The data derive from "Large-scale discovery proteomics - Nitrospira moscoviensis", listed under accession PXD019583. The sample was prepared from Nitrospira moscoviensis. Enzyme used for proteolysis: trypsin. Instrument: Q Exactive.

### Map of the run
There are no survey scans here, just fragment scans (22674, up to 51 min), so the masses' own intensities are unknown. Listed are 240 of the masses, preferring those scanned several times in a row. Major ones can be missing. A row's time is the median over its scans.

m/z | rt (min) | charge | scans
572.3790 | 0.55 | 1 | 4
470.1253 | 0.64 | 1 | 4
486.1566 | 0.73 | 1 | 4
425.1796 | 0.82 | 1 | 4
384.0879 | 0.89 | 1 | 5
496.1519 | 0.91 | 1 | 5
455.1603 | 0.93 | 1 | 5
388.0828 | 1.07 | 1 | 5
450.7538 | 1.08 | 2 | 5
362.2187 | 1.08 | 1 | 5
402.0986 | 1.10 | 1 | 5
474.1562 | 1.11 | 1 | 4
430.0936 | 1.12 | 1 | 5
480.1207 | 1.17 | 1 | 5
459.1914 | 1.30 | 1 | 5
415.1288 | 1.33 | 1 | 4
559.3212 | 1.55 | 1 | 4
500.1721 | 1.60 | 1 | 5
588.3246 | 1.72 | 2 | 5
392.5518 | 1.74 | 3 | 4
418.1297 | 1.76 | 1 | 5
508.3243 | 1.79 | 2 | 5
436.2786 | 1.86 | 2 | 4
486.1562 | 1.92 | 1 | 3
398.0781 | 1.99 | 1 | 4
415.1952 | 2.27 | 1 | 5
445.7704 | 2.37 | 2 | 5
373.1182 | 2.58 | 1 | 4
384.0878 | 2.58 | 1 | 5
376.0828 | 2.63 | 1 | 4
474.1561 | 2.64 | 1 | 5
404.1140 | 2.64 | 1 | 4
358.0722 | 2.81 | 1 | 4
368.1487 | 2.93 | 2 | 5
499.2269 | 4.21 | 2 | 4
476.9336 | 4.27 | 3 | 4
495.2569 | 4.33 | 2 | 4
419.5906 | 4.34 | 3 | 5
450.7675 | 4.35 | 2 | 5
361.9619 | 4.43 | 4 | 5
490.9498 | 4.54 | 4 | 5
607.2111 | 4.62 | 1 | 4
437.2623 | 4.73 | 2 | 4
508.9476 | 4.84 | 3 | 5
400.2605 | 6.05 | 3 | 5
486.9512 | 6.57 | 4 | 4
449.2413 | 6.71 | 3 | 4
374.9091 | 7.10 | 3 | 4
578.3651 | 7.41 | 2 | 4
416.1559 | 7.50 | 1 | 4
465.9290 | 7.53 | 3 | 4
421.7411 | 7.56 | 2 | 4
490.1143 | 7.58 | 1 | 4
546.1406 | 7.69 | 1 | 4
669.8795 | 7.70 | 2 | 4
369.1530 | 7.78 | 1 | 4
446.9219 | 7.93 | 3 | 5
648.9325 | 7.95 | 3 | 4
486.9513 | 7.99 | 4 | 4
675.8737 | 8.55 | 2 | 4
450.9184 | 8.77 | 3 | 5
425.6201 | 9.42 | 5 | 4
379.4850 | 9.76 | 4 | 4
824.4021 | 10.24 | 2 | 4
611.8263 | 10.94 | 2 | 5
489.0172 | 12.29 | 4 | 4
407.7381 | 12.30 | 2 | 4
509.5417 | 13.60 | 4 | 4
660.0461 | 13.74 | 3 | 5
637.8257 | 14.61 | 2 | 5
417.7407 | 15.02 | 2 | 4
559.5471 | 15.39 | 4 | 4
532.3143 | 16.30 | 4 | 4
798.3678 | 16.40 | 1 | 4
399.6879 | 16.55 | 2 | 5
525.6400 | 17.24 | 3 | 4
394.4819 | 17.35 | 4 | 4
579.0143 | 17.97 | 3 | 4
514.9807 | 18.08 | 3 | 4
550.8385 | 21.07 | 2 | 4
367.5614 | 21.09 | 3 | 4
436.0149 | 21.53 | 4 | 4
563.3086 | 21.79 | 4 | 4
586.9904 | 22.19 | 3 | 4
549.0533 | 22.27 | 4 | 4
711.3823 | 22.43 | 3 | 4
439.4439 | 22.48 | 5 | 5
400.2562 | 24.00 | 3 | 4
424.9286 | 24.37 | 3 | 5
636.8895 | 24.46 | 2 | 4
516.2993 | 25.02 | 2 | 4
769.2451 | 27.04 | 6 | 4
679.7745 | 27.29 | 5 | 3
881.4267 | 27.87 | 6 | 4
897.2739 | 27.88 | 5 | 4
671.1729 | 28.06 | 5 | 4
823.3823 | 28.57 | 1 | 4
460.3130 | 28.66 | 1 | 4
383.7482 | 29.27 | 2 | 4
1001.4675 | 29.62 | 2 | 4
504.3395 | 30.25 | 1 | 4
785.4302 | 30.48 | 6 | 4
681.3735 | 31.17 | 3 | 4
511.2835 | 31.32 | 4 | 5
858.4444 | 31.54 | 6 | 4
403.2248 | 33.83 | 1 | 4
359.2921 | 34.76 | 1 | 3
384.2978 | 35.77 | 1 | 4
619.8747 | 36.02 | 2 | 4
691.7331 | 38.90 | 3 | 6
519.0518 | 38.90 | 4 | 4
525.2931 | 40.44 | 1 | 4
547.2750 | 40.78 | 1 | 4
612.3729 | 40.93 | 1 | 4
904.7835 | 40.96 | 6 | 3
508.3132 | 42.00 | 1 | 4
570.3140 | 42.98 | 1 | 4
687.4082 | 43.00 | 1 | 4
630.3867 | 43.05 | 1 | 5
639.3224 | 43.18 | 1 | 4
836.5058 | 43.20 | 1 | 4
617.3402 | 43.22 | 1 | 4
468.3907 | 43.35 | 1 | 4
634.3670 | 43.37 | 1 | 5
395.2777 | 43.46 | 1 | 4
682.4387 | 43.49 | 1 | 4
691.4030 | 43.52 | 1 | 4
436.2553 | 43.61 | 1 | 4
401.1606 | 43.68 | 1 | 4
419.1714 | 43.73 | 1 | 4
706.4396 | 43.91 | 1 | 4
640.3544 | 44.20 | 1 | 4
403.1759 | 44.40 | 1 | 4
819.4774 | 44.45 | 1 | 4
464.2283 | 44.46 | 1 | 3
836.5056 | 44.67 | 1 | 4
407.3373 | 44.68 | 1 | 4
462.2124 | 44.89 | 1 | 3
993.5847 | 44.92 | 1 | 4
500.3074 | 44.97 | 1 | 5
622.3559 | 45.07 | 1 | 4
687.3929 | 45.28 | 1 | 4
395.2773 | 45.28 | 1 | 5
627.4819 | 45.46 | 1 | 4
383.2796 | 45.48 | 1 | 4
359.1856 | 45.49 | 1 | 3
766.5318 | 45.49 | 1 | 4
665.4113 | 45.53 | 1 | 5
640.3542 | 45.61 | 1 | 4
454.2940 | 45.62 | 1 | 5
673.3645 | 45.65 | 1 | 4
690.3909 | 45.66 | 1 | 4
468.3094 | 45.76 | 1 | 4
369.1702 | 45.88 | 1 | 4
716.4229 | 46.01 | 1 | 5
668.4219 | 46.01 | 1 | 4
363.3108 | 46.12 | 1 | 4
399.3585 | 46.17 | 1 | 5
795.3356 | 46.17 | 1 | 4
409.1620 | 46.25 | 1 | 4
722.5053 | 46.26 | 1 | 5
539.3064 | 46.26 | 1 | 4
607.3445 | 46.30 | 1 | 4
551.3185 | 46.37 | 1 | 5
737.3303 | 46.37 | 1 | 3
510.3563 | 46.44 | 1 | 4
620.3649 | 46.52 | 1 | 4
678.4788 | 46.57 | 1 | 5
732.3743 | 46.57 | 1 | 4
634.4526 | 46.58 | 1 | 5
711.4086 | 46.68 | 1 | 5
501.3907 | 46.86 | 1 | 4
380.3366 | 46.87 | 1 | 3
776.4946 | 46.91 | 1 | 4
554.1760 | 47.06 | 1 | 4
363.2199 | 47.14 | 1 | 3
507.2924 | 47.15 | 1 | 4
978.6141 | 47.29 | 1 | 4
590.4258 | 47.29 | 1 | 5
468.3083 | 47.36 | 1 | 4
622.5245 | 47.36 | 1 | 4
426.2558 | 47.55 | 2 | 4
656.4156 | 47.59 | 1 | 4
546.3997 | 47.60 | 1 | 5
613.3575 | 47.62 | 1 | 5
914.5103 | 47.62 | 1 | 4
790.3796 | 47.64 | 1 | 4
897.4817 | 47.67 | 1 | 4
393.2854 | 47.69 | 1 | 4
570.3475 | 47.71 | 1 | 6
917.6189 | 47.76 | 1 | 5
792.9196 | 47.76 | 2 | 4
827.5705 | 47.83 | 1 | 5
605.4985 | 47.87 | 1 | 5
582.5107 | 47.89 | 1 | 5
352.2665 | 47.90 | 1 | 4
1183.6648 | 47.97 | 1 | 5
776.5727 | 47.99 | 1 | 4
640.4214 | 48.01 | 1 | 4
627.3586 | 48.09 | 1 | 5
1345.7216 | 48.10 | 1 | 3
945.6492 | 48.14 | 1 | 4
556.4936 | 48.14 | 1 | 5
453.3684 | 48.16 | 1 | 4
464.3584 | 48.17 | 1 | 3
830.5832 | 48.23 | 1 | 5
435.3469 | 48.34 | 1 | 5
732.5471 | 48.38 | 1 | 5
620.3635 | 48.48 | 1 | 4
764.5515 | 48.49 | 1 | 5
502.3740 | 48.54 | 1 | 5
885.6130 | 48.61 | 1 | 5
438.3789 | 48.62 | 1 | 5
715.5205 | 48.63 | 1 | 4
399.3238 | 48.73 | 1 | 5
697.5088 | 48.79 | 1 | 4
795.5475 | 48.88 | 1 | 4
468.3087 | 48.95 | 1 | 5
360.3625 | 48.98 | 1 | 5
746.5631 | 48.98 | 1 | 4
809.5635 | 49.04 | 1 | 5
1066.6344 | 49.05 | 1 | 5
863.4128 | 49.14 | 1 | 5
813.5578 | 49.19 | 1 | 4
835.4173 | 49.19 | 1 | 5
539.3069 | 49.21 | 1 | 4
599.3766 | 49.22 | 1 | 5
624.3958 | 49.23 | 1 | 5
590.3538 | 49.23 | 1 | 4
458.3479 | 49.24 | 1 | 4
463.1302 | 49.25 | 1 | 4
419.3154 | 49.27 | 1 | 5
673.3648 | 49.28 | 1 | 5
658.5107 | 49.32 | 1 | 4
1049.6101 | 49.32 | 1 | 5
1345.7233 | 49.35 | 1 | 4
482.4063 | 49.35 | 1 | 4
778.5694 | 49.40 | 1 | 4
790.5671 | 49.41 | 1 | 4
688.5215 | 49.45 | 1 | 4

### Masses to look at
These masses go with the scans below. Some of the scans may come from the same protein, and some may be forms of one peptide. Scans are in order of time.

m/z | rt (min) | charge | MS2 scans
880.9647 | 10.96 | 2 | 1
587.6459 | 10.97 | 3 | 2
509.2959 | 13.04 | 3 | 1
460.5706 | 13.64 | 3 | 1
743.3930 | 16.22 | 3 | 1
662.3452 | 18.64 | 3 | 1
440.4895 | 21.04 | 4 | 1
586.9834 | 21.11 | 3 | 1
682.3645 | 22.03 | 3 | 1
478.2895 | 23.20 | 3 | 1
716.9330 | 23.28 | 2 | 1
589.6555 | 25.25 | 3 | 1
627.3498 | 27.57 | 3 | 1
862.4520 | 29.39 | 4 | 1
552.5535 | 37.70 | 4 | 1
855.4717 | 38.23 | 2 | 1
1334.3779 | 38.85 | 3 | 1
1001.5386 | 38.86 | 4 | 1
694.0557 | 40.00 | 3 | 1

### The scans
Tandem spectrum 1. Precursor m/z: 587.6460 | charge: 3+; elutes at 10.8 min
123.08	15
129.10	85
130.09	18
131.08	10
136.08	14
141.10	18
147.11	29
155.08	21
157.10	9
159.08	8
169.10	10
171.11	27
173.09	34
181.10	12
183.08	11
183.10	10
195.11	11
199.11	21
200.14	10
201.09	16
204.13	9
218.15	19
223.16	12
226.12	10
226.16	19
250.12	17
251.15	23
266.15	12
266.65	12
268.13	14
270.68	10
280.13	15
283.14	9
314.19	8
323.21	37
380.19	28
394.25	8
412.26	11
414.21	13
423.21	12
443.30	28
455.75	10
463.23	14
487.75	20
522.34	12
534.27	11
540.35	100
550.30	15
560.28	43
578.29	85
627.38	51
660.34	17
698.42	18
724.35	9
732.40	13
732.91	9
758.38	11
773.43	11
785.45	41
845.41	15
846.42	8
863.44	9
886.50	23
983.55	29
Fragment matches:
129.10 y1-18
130.09 y1-17
147.11 y1
173.09 a2
183.08 b2-18
200.14 y2-18
201.09 b2
218.15 y2
226.12 int. PAG
266.15 int. APP
270.68 y5^2
280.13 b3-18
283.14 int. PAGG
314.19 y6^2
323.21 int. PPK
380.19 int. PPAGG
394.25 int. PPKA
443.30 y4
540.35 y5
627.38 y6
698.42 y7
732.40 y16^2
785.45 y8
886.50 y9
983.55 y10
Proposed peptide: EAPPAGGPTPTSASPPKAK (0.99)
From: Outer membrane protein beta-barrel domain-containing protein (NITMOv2_4554, A0A0K2GJ06)

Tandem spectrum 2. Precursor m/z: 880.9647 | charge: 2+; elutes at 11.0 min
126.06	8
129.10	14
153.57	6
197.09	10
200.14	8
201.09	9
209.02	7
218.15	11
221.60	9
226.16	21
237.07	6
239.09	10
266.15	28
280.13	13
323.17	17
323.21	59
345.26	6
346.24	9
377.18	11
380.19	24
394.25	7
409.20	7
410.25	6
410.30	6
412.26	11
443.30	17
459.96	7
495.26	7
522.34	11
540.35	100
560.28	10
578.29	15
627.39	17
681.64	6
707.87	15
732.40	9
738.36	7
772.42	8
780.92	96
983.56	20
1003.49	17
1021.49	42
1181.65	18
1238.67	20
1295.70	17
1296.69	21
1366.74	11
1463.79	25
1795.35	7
The same neutral mass as scan 1, at another charge and at about the same time. Shared peaks include scan 1's b2, y2, y4, y5, y6, y10 and y16^2.
Fragment matches:
129.10 y1-18
200.14 y2-18
201.09 b2
218.15 y2
226.16 int. PK
266.15 int. APP
280.13 b3-18
323.17 int. PPAG
323.21 int. PPK
346.24 y3
377.18 b4-18
380.19 int. PPAGG
394.25 int. PPKA
443.30 y4
540.35 y5
627.39 y6
732.40 y16^2
772.42 y17-17^2
780.92 y17^2
983.56 y10
1181.65 y12
1238.67 y13
1295.70 y14
1366.74 y15
1463.79 y16
Proposed peptide: EAPPAGGPTPTSASPPKAK (0.99)
From: Outer membrane protein beta-barrel domain-containing protein (NITMOv2_4554, A0A0K2GJ06)

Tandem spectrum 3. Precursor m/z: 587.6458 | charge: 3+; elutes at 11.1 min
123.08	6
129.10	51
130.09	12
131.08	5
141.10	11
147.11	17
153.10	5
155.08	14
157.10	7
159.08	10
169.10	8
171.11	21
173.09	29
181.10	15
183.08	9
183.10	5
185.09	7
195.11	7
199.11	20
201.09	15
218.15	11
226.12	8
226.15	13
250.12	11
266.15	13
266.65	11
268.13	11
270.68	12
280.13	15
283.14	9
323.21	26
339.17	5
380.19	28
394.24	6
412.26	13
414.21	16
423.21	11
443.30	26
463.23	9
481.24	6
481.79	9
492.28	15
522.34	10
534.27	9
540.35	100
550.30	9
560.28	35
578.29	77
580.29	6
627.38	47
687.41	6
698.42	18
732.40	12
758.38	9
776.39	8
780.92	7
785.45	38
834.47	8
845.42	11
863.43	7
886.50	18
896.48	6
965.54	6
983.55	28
The same precursor as scan 1 and at about the same time. The peaks in common include that scan's y5, y5^2, y6, y7, y8, y9, y10 and y16^2.
Fragment matches:
129.10 y1-18
130.09 y1-17
131.08 int. SA-28
141.10 int. AP-28
147.11 y1
155.08 int. GP
157.10 int. SP-28
159.08 int. SA
169.10 int. AP
171.11 int. PT-28
173.09 a2
181.10 int. PT-18
183.08 b2-18
185.09 int. SP
195.11 int. PP
199.11 int. PT
201.09 b2
218.15 y2
226.12 int. PAG
226.15 int. PK
266.15 int. APP
270.68 y5^2
280.13 b3-18
283.14 int. PAGG
323.21 int. PPK
380.19 int. PPAGG
394.24 int. PPKA
443.30 y4
481.24 int. PAGGPT
492.28 y10^2
540.35 y5
627.38 y6
698.42 y7
732.40 y16^2
780.92 y17^2
785.45 y8
886.50 y9
965.54 y10-18
983.55 y10
Proposed peptide: EAPPAGGPTPTSASPPKAK (0.99)
From: Outer membrane protein beta-barrel domain-containing protein (NITMOv2_4554, A0A0K2GJ06)

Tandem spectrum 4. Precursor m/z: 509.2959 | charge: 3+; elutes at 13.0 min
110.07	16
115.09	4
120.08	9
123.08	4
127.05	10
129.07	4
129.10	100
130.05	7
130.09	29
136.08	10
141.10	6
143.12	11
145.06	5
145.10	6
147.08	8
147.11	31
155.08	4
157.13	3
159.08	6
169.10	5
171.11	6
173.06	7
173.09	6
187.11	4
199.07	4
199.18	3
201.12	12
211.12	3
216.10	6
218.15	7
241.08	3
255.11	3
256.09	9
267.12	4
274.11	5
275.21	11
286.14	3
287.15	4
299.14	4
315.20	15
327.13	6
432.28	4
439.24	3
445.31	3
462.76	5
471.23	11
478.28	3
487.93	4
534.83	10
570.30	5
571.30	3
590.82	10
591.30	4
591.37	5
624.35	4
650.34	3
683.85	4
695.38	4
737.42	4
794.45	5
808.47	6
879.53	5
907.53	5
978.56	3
Fragment matches:
129.10 y1-18
130.09 y1-17
145.06 a2
147.11 y1
173.06 b2
256.09 b3-18
274.11 b3
275.21 y2
286.14 int. DAV
327.13 b4-18
445.31 y4
534.83 y10^2
591.37 y11^2
Proposed peptide: GDTAILARPADAVKK (0.99)
From: Arsenate reductase (arsC, A0A0K2GC24)

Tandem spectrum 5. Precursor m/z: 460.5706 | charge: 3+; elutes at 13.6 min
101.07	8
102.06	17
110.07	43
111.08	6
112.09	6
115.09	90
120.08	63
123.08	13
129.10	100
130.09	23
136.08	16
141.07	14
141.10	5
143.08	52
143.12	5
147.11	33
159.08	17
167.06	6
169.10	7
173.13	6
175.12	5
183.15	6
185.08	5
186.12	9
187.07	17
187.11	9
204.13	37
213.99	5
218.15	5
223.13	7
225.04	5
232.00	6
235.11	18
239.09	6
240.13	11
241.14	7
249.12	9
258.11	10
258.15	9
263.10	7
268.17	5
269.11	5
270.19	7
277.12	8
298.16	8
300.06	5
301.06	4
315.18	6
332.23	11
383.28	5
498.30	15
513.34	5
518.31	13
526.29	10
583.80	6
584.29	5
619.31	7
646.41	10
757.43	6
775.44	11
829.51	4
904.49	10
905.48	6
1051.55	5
Fragment matches:
102.06 immonium E
115.09 a2
120.08 immonium F
129.10 y1-18
130.09 y1-17
143.08 b2
147.11 y1
159.08 int. AD-28
186.12 a3
187.07 int. AD
187.11 y2-17
204.13 y2
235.11 int. DF-28
240.13 int. EK-18
249.12 int. FE-28
258.11 int. AAD
258.15 int. EK
263.10 int. DF
277.12 int. FE
315.18 int. KW
332.23 y3
518.31 y4
526.29 y8^2
583.80 y9^2
619.31 y10^2
646.41 y5
757.43 y6-18
775.44 y6
904.49 y7
1051.55 y8
Proposed peptide: AAADFEEKWKGK (0.99)
From: Uncharacterized protein (NITMOv2_0183, A0A0K2G6Q0)

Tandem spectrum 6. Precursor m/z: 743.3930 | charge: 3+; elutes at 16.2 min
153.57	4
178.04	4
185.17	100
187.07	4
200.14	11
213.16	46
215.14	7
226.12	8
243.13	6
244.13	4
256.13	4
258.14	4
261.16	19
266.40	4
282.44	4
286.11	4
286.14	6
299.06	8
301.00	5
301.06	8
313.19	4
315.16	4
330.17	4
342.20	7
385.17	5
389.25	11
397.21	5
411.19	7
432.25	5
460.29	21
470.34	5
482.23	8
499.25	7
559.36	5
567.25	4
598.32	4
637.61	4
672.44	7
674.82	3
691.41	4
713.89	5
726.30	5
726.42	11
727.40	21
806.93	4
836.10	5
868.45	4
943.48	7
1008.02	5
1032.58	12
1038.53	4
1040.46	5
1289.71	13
Fragment matches:
185.17 a2
187.07 int. DA
200.14 int. AK
213.16 b2
215.14 int. LE-28
243.13 int. LE
244.13 y2-17
261.16 y2
286.14 int. VDA
330.17 int. LES
342.20 b3
389.25 y3
460.29 y4
559.36 y5
672.44 y6
713.89 y14^2
806.93 y16^2
943.48 y19^2
1008.02 y20^2
1032.58 y10
1289.71 y13
Proposed peptide: VLESSVDAHGTVGSTDIVAKNK at M+1 (0.99)
From: Lipoprotein (NITMOv2_1176, A0A0K2GAH5)

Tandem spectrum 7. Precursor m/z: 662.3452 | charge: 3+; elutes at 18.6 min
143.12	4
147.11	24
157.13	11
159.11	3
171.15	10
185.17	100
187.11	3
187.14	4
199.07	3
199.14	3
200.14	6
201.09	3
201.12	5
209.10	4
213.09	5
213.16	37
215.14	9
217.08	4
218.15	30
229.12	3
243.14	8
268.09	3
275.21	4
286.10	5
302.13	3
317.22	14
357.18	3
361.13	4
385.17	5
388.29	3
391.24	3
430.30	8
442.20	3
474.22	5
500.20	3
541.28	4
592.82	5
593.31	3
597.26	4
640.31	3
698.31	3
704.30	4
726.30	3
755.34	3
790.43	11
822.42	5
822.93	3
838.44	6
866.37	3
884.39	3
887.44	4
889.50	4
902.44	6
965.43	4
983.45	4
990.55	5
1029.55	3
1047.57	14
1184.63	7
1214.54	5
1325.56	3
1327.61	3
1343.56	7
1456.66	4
Fragment matches:
147.11 y1
159.11 y3^2
185.17 a2
187.11 int. SV
199.07 int. ES-18
200.14 y2-18
201.12 y2-17
209.10 int. AH
213.16 b2
215.14 int. LE-28
217.08 int. ES
218.15 y2
229.12 int. DI
243.14 int. LE
302.13 int. SVD
317.22 y3
361.13 int. GSTD
430.30 y4
592.82 y12^2
790.43 y8
822.42 y17^2
889.50 y9
990.55 y10
1029.55 y11-18
1047.57 y11
1184.63 y12
Proposed peptide: VLESSVDAHGTVGSTDIVAK (0.99)
From: Lipoprotein (NITMOv2_1176, A0A0K2GAH5)

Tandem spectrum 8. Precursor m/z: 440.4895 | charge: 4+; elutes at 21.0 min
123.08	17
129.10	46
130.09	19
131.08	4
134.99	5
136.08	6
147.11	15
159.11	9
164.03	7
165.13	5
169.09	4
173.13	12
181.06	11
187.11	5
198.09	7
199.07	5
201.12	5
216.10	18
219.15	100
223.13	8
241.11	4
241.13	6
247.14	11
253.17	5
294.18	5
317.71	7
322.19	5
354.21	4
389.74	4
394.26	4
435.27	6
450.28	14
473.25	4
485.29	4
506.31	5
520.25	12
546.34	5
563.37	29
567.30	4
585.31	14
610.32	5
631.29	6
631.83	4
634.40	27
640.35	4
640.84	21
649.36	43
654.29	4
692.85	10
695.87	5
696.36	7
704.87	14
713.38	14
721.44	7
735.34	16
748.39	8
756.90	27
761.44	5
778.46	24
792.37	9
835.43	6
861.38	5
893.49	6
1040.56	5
Fragment matches:
129.10 y1-18
130.09 y1-17
147.11 y1
159.11 int. VS-28
187.11 int. VS
198.09 int. SQ-18
216.10 int. SQ
219.15 a2
247.14 b2
294.18 y2
317.71 y5^2
450.28 y3
473.25 int. SQTR
520.25 int. TRFD
546.34 y4-17
563.37 y4
634.40 y5
640.35 y11-18^2
640.84 y11-17^2
649.36 y11^2
704.87 y12-17^2
713.38 y12^2
721.44 y6
748.39 y13-17^2
756.90 y13^2
761.44 y7-17
778.46 y7
893.49 y8
1040.56 y9
Proposed peptide: FVSQTRFDGSALRFK (0.99)
From: Lipoprotein (NITMOv2_1176, A0A0K2GAH5)

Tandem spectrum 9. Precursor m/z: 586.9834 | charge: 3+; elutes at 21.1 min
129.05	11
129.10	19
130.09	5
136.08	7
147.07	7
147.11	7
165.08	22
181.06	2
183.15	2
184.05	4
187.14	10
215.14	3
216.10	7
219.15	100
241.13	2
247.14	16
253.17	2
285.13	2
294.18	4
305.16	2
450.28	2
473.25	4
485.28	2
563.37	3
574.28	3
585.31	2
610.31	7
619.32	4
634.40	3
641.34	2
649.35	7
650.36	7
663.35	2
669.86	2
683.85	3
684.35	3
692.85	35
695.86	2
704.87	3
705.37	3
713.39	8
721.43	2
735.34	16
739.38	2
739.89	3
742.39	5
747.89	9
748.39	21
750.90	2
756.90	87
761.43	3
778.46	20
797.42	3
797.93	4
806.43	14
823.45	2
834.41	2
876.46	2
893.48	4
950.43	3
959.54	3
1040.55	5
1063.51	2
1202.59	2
Same neutral mass as scan 8, in a different charge state and at about the same time. Recurring here: scan 8's y5, y6, y7, y8, y9, y11^2, y12^2 and y13^2.
Fragment matches:
129.10 y1-18
130.09 y1-17
147.11 y1
216.10 int. SQ
219.15 a2
247.14 b2
294.18 y2
450.28 y3
473.25 int. SQTR
563.37 y4
634.40 y5
649.35 y11^2
704.87 y12-17^2
713.39 y12^2
721.43 y6
747.89 y13-18^2
748.39 y13-17^2
756.90 y13^2
761.43 y7-17
778.46 y7
806.43 y14^2
876.46 y8-17
893.48 y8
1040.55 y9
Proposed peptide: FVSQTRFDGSALRFK (0.99)
From: Lipoprotein (NITMOv2_1176, A0A0K2GAH5)

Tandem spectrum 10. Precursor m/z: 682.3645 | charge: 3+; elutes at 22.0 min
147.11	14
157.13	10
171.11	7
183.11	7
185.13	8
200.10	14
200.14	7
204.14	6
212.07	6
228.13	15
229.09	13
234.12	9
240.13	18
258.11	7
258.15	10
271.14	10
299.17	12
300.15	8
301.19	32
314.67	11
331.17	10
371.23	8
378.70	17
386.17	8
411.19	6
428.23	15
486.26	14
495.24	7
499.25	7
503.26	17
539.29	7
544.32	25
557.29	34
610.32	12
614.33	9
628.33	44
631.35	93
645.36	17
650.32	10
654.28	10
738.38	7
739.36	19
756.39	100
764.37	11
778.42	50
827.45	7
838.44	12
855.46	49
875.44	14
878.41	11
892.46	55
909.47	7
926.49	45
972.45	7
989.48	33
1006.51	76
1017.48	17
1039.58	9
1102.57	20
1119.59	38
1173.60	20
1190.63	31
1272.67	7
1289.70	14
Fragment matches:
147.11 y1
157.13 int. AL-28
171.11 int. VA
185.13 int. AL
200.10 int. AQ
200.14 int. QV-28
204.14 y2
228.13 int. QV
229.09 int. NN
240.13 b2-18
258.11 int. DAA
258.15 b2
271.14 int. AAQ
299.17 int. AQV
300.15 int. LDA
301.19 y3
314.67 b6^2
331.17 int. SSR
371.23 b3
378.70 b7^2
386.17 int. DAAQ
428.23 b8^2
486.26 b4
495.24 y9-17^2
539.29 b5-18
544.32 y5
557.29 b5
610.32 b6-18
614.33 y6-17
628.33 b6
631.35 y6
738.38 b7-18
739.36 b7-17
756.39 b7
778.42 y7
838.44 b8-17
855.46 b8
875.44 y8-17
892.46 y8
909.47 b9-17
926.49 b9
989.48 y9-17
1006.51 y9
1039.58 b10
1102.57 y10-17
1119.59 y10
1173.60 y11-17
1190.63 y11
1272.67 y12-17
1289.70 y12
Proposed peptide: KELDAAQVALNNFSSRPGK (0.99)
From: Putative dihem cytochrome c (NITMOv2_0741, A0A0K2G990)

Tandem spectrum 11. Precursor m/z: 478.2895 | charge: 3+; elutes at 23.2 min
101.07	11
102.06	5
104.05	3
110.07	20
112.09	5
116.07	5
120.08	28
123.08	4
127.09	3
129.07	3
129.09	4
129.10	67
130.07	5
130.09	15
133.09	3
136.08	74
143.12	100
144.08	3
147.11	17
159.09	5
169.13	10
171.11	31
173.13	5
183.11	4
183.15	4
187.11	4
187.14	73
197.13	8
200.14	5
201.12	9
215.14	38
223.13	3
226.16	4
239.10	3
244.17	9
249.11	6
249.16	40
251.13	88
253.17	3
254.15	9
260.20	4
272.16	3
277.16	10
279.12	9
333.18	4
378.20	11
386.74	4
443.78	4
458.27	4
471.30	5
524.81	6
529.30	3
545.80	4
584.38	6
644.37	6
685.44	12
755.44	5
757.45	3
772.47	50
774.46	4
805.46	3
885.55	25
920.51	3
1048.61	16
Fragment matches:
112.09 immonium R-17
129.10 y1-18
130.09 y1-17
136.08 immonium Y
143.12 a2
147.11 y1
171.11 b2
173.13 int. VT-28
183.11 int. VT-18
187.14 int. TL-28
197.13 int. TL-18
201.12 int. VT
215.14 int. TL
226.16 y2-18
244.17 y2
249.16 int. LY-28
254.15 b3-18
272.16 b3
277.16 int. LY
378.20 int. TLY
386.74 y7^2
458.27 int. STLR
471.30 y4
524.81 y9^2
584.38 y5
685.44 y6
755.44 y7-17
772.47 y7
885.55 y8
1048.61 y9
Proposed peptide: AVTLYLSTLRAPK (0.99)
From: Putative dihem cytochrome c (NITMOv2_0741, A0A0K2G990)

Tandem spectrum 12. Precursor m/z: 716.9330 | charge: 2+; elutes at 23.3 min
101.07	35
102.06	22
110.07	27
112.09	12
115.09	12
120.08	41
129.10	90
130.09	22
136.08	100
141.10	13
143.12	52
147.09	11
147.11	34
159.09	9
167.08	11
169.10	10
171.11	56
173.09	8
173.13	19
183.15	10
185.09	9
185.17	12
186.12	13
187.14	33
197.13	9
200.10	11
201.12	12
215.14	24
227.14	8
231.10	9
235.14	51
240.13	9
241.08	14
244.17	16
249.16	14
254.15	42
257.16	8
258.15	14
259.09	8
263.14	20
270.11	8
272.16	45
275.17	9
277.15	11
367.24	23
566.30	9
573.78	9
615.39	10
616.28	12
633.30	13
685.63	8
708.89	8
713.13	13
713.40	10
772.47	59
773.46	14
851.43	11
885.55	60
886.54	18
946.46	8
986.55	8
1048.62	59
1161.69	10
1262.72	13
The same neutral mass as scan 11, in a different charge state and at about the same time. Recurring here: that scan's b2, b3, y1, y2, y7, y8 and y9.
Fragment matches:
112.09 immonium R-17
129.10 y1-18
130.09 y1-17
136.08 immonium Y
141.10 int. AP-28
143.12 a2
147.11 y1
169.10 int. AP
171.11 b2
173.13 int. VT-28
187.14 int. TL-28
197.13 int. TL-18
201.12 int. VT
215.14 int. TL
227.14 y2-17
244.17 y2
249.16 int. LY-28
254.15 b3-18
272.16 b3
277.15 int. LY
367.24 b4-18
772.47 y7
885.55 y8
1048.62 y9
1161.69 y10
Proposed peptide: AVTLYLSTLRAPK (0.99)
From: Putative dihem cytochrome c (NITMOv2_0741, A0A0K2G990)

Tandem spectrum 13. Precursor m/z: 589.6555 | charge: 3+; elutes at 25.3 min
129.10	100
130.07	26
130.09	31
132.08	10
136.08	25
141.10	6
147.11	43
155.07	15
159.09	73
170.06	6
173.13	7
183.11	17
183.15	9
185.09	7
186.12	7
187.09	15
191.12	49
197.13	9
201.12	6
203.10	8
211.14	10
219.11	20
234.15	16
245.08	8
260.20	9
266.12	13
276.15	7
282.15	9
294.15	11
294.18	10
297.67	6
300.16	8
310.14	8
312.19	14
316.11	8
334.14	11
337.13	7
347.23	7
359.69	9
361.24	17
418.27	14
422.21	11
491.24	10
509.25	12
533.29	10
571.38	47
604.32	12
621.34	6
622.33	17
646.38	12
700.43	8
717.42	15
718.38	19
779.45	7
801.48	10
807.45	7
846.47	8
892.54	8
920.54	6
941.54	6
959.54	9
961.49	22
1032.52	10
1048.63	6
Fragment matches:
129.10 a2
130.09 y1-17
147.11 y1
159.09 immonium W
173.13 int. SL-28
183.11 int. SL-18
183.15 int. PL-28
185.09 int. TT-18
201.12 int. SL
203.10 int. TT
211.14 int. PL
260.20 y2
266.12 int. HQ
276.15 b3-18
294.15 b3
312.19 int. PLT
361.24 y3
422.21 b4
491.24 b5-18
509.25 b5
571.38 y5
604.32 b6-18
621.34 y11-17^2
622.33 b6
700.43 y6
801.48 y7
846.47 y15-18^2
941.54 y9-18
959.54 y9
Proposed peptide: GVHQSLWGTTEPLTLK (0.99)
From: Lipoprotein (NITMOv2_1176, A0A0K2GAH5)

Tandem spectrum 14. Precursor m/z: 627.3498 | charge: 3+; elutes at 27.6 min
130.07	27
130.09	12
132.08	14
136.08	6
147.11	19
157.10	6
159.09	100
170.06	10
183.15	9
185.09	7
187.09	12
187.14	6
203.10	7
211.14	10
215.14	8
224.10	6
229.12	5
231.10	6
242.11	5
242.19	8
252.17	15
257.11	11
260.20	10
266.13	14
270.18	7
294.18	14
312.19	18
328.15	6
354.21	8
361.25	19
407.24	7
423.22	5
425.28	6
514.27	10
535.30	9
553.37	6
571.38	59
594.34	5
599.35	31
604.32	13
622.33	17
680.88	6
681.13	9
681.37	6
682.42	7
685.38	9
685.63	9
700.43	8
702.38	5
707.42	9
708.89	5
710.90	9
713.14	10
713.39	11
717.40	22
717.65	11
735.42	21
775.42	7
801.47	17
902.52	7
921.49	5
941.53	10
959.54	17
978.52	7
Compared with scan 13, the neutral mass is about 113.08 Da heavier. Shared peaks include that scan's y1, y2, y3, y5, y6, y7 and y9. Shifted by that mass: that scan's b3 to 407.24 (b4 here), b4 to 535.30 (b5 here), b5 to 622.33 (b6 here), b6 to 735.42 (b7 here).
Fragment matches:
130.09 y1-17
147.11 y1
157.10 int. GV
159.09 immonium W
183.15 int. PL-28
185.09 int. TT-18
187.14 int. LT-28
203.10 int. TT
211.14 int. PL
215.14 int. LT
231.10 int. TE
242.19 a3
252.17 b3-18
260.20 y2
266.13 int. HQ
270.18 b3
294.18 int. PLT-18
312.19 int. PLT
328.15 int. TEP
361.25 y3
407.24 b4
425.28 int. PLTL
535.30 b5
553.37 y5-18
571.38 y5
594.34 a6
604.32 b6-18
622.33 b6
700.43 y6
707.42 a7
717.40 b7-18
735.42 b7
801.47 y7
902.52 y8
921.49 b8
941.53 y9-18
959.54 y9
978.52 b9
Proposed peptide: LGVHQSLWGTTEPLTLK (0.99)
From: Lipoprotein (NITMOv2_1176, A0A0K2GAH5)

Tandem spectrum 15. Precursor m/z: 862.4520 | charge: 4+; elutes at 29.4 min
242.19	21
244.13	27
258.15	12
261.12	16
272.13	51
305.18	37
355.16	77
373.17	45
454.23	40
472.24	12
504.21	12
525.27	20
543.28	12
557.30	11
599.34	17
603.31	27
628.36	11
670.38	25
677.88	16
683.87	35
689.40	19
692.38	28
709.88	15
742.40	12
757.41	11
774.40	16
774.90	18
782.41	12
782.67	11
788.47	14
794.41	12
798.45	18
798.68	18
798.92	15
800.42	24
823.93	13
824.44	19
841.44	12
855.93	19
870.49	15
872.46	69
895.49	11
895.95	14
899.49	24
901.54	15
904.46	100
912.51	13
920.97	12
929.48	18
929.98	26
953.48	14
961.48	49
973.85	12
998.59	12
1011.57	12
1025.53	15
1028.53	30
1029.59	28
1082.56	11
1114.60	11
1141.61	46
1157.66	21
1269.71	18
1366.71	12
Fragment matches: none
Proposed peptide: no confident match

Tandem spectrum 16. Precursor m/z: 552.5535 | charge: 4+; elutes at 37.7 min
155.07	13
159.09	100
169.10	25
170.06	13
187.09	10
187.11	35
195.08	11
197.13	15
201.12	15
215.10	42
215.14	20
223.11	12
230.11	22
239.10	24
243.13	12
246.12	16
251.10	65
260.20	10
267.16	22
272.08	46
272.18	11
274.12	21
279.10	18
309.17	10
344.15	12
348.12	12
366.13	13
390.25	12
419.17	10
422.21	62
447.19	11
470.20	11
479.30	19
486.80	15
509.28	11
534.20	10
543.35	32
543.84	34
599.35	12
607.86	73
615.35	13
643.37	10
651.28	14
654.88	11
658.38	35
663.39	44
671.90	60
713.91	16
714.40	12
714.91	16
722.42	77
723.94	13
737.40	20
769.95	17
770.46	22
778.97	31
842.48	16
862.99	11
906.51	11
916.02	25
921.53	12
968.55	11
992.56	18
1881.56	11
Fragment matches:
159.09 immonium W
187.11 a2
197.13 int. LT-18
215.10 b2
215.14 int. LT
223.11 int. YS-28
230.11 int. TQ
243.13 int. EL
246.12 int. SW-28
251.10 int. YS
274.12 int. SW
279.10 int. DY
348.12 int. DYS-18
366.13 int. DYS
390.25 y3
447.19 b4-18
486.80 y8^2
543.35 y9^2
599.35 y10-17^2
607.86 y10^2
615.35 y5-17
651.28 b5
663.39 y11-17^2
671.90 y11^2
713.91 y12-17^2
722.42 y12^2
769.95 y13-18^2
770.46 y6-18
778.97 y13^2
842.48 y7-17
862.99 y14-18^2
906.51 y15-18^2
Proposed peptide: VDYSWLTQELLARLERSK (0.90)
From: Putative TonB protein (NITMOv2_0910, A0A0K2G8Z7)

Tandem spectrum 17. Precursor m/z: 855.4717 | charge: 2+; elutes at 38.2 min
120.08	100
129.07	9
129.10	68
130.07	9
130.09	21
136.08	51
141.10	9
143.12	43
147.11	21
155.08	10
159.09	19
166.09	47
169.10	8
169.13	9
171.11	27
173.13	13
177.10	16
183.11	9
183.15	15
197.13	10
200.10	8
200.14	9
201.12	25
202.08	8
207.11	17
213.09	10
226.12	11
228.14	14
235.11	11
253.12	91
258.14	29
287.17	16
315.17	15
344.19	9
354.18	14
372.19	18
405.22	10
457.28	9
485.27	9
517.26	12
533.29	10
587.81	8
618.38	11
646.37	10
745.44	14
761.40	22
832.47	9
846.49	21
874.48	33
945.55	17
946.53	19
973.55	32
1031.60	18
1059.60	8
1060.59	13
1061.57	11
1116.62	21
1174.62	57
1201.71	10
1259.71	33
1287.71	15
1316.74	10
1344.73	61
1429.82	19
Fragment matches:
120.08 immonium F
143.12 int. GI-28
166.09 y1
171.11 int. GI
201.12 a2
202.08 int. SGG
228.14 int. GGI
235.11 y2-18
253.12 y2
258.14 int. GIS
315.17 int. SGGI
405.22 y4-18
533.29 int. FRTQ
587.81 b11^2
761.40 b6
846.49 a7
874.48 b7
945.55 a8
973.55 b8
1059.60 y11-18
1060.59 b9
1174.62 b11
1259.71 a12
1287.71 b12
1316.74 y13-18
1344.73 b13
Proposed peptide: LDFRTQIVSGGIGISF (0.90)
From: Outer membrane protein beta-barrel domain-containing protein (NITMOv2_4554, A0A0K2GJ06)

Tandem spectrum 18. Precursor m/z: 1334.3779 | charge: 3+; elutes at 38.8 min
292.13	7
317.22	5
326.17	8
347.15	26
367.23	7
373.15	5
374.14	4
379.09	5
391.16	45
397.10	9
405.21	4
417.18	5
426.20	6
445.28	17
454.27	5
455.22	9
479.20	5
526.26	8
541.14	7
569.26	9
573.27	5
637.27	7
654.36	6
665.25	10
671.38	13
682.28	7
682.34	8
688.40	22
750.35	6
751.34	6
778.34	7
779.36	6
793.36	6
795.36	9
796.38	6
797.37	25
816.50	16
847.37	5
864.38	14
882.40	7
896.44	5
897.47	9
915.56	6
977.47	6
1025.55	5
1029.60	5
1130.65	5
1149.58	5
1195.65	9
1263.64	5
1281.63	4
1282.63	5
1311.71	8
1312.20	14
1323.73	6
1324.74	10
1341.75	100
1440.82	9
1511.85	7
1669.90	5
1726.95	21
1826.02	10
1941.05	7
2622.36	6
Fragment matches:
292.13 int. YGA
317.22 y3
326.17 int. PID
373.15 b3-18
374.14 b3-17
391.16 b3
405.21 int. YGAL
445.28 y5
455.22 int. PIDE
526.26 int. PNTNV
569.26 int. PIDEN
654.36 int. PNTNVK
671.38 y14^2
682.28 b6
682.34 int. PIDENL
688.40 y8
778.34 b7-17
795.36 b7
816.50 y9
864.38 b8-18
882.40 b8
915.56 y10
977.47 b9-18
1029.60 y11
1130.65 y12
1323.73 y14-18
1324.74 y14-17
1341.75 y14
1440.82 y15
1511.85 y16
1726.95 y19
1826.02 y20
1941.05 y21
2622.36 y27
Proposed peptide: NEFYGALSILGTIPIDENLDVGGTAVPNTNVKGSVGAGLK (0.90)
From: Outer membrane protein beta-barrel domain-containing protein (NITMOv2_4554, A0A0K2GJ06)

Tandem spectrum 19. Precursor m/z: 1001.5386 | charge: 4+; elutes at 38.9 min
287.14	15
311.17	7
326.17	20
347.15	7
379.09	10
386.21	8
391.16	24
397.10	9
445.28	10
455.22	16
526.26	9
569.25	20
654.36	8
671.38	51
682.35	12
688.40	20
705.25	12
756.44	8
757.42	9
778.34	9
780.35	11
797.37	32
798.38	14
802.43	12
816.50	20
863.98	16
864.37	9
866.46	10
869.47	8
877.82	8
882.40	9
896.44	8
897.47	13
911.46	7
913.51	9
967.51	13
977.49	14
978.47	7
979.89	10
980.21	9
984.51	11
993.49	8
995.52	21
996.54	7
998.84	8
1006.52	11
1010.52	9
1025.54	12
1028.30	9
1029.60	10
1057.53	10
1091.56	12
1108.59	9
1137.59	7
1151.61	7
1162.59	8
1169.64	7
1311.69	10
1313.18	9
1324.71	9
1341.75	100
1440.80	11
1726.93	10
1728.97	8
Fragment matches:
287.14 int. GGTA
311.17 int. VPN
326.17 int. PID
391.16 b3
445.28 y5
455.22 int. PIDE
526.26 int. PNTNV
654.36 int. PNTNVK
671.38 y14^2
688.40 y8
756.44 y16^2
778.34 b7-17
816.50 y9
863.98 y19^2
882.40 b8
913.51 y20^2
977.49 b9-18
978.47 b9-17
996.54 precursor-18^4
1029.60 y11
1091.56 b10-17
1108.59 b10
1311.69 y27^2
1324.71 y14-17
1341.75 y14
1440.80 y15
1726.93 y19
Proposed peptide: NEFYGALSILGTIPIDENLDVGGTAVPNTNVKGSVGAGLK at M+2 (0.90)
From: Outer membrane protein beta-barrel domain-containing protein (NITMOv2_4554, A0A0K2GJ06)

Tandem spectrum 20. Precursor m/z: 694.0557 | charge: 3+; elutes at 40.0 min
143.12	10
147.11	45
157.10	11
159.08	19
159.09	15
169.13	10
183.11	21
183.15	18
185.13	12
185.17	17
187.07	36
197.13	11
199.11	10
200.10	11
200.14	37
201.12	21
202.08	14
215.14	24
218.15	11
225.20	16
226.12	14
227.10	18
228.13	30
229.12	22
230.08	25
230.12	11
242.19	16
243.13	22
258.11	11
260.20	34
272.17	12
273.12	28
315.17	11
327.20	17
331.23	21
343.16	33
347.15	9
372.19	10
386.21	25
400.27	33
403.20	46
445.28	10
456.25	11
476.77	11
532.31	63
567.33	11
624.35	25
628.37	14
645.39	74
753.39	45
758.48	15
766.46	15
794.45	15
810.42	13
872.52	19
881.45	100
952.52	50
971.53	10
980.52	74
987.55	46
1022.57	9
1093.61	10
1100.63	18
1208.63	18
Fragment matches:
147.11 y1
159.08 a2
183.11 int. LS-18
185.13 int. AL
187.07 b2
200.14 int. QV-28
201.12 int. LS
202.08 int. SN
215.14 int. IE-28
228.13 int. QV
229.12 int. ID
230.08 int. DN
230.12 a3
242.19 y2-18
243.13 int. IE
258.11 b3
260.20 y2
273.12 int. SNA
315.17 int. LSN
331.23 y3
343.16 int. IDN
386.21 int. LSNA
445.28 y4
456.25 int. QVID
532.31 y5
624.35 b6
628.37 y6-17
645.39 y6
753.39 b7
758.48 y7
872.52 y8
881.45 b8
952.52 a9
980.52 b9
987.55 y9
1093.61 b10
1100.63 y10
1208.63 b11
Proposed peptide: ADAPRIEQVIDNLLSNALK (0.99)
From: histidine kinase (NITMOv2_2232, A0A0K2GCH3)

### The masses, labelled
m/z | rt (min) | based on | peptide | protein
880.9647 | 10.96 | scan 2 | EAPPAGGPTPTSASPPKAK | Outer membrane protein beta-barrel domain-containing protein (A0A0K2GJ06)
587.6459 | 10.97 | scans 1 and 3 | EAPPAGGPTPTSASPPKAK | Outer membrane protein beta-barrel domain-containing protein (A0A0K2GJ06)
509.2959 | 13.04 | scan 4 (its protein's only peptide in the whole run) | GDTAILARPADAVKK | arsC (rests on one peptide)
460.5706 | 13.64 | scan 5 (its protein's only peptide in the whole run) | AAADFEEKWKGK | Uncharacterized protein (A0A0K2G6Q0) (rests on one peptide)
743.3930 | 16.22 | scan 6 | VLESSVDAHGTVGSTDIVAKNK at M+1 | Lipoprotein (A0A0K2GAH5)
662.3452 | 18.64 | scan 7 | VLESSVDAHGTVGSTDIVAK | Lipoprotein (A0A0K2GAH5)
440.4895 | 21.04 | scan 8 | FVSQTRFDGSALRFK | Lipoprotein (A0A0K2GAH5)
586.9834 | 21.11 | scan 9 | FVSQTRFDGSALRFK | Lipoprotein (A0A0K2GAH5)
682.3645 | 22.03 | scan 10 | KELDAAQVALNNFSSRPGK | Putative dihem cytochrome c (A0A0K2G990)
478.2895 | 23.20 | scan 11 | AVTLYLSTLRAPK | Putative dihem cytochrome c (A0A0K2G990)
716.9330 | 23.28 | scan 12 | AVTLYLSTLRAPK | Putative dihem cytochrome c (A0A0K2G990)
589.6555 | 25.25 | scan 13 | GVHQSLWGTTEPLTLK | Lipoprotein (A0A0K2GAH5)
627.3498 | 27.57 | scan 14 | LGVHQSLWGTTEPLTLK | Lipoprotein (A0A0K2GAH5)
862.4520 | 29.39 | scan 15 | unassigned | -
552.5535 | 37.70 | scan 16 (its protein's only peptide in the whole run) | VDYSWLTQELLARLERSK | Putative TonB protein (A0A0K2G8Z7) (rests on one peptide)
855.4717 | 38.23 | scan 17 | LDFRTQIVSGGIGISF | Outer membrane protein beta-barrel domain-containing protein (A0A0K2GJ06)
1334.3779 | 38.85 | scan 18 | NEFYGALSILGTIPIDENLDVGGTAVPNTNVKGSVGAGLK | Outer membrane protein beta-barrel domain-containing protein (A0A0K2GJ06)
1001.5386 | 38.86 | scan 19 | NEFYGALSILGTIPIDENLDVGGTAVPNTNVKGSVGAGLK at M+2 | Outer membrane protein beta-barrel domain-containing protein (A0A0K2GJ06)
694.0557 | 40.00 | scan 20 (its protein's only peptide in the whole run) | ADAPRIEQVIDNLLSNALK | histidine kinase (A0A0K2GCH3) (rests on one peptide)

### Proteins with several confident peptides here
- Scans 1, 2, 3, 17, 18 and 19: 3 peptides of Outer membrane protein beta-barrel domain-containing protein (NITMOv2_4554, A0A0K2GJ06). These scans cover residues 27-85 and 218-233 of its 233 residues.
- Scans 6, 7, 8, 9, 13 and 14: 5 peptides of Lipoprotein (NITMOv2_1176, A0A0K2GAH5). These scans cover residues 65-81, 123-144 and 193-207 of its 207 residues.
- Scans 10, 11 and 12: 2 peptides of Putative dihem cytochrome c (NITMOv2_0741, A0A0K2G990). These scans cover residues 202-220 and 310-322 of its 333 residues.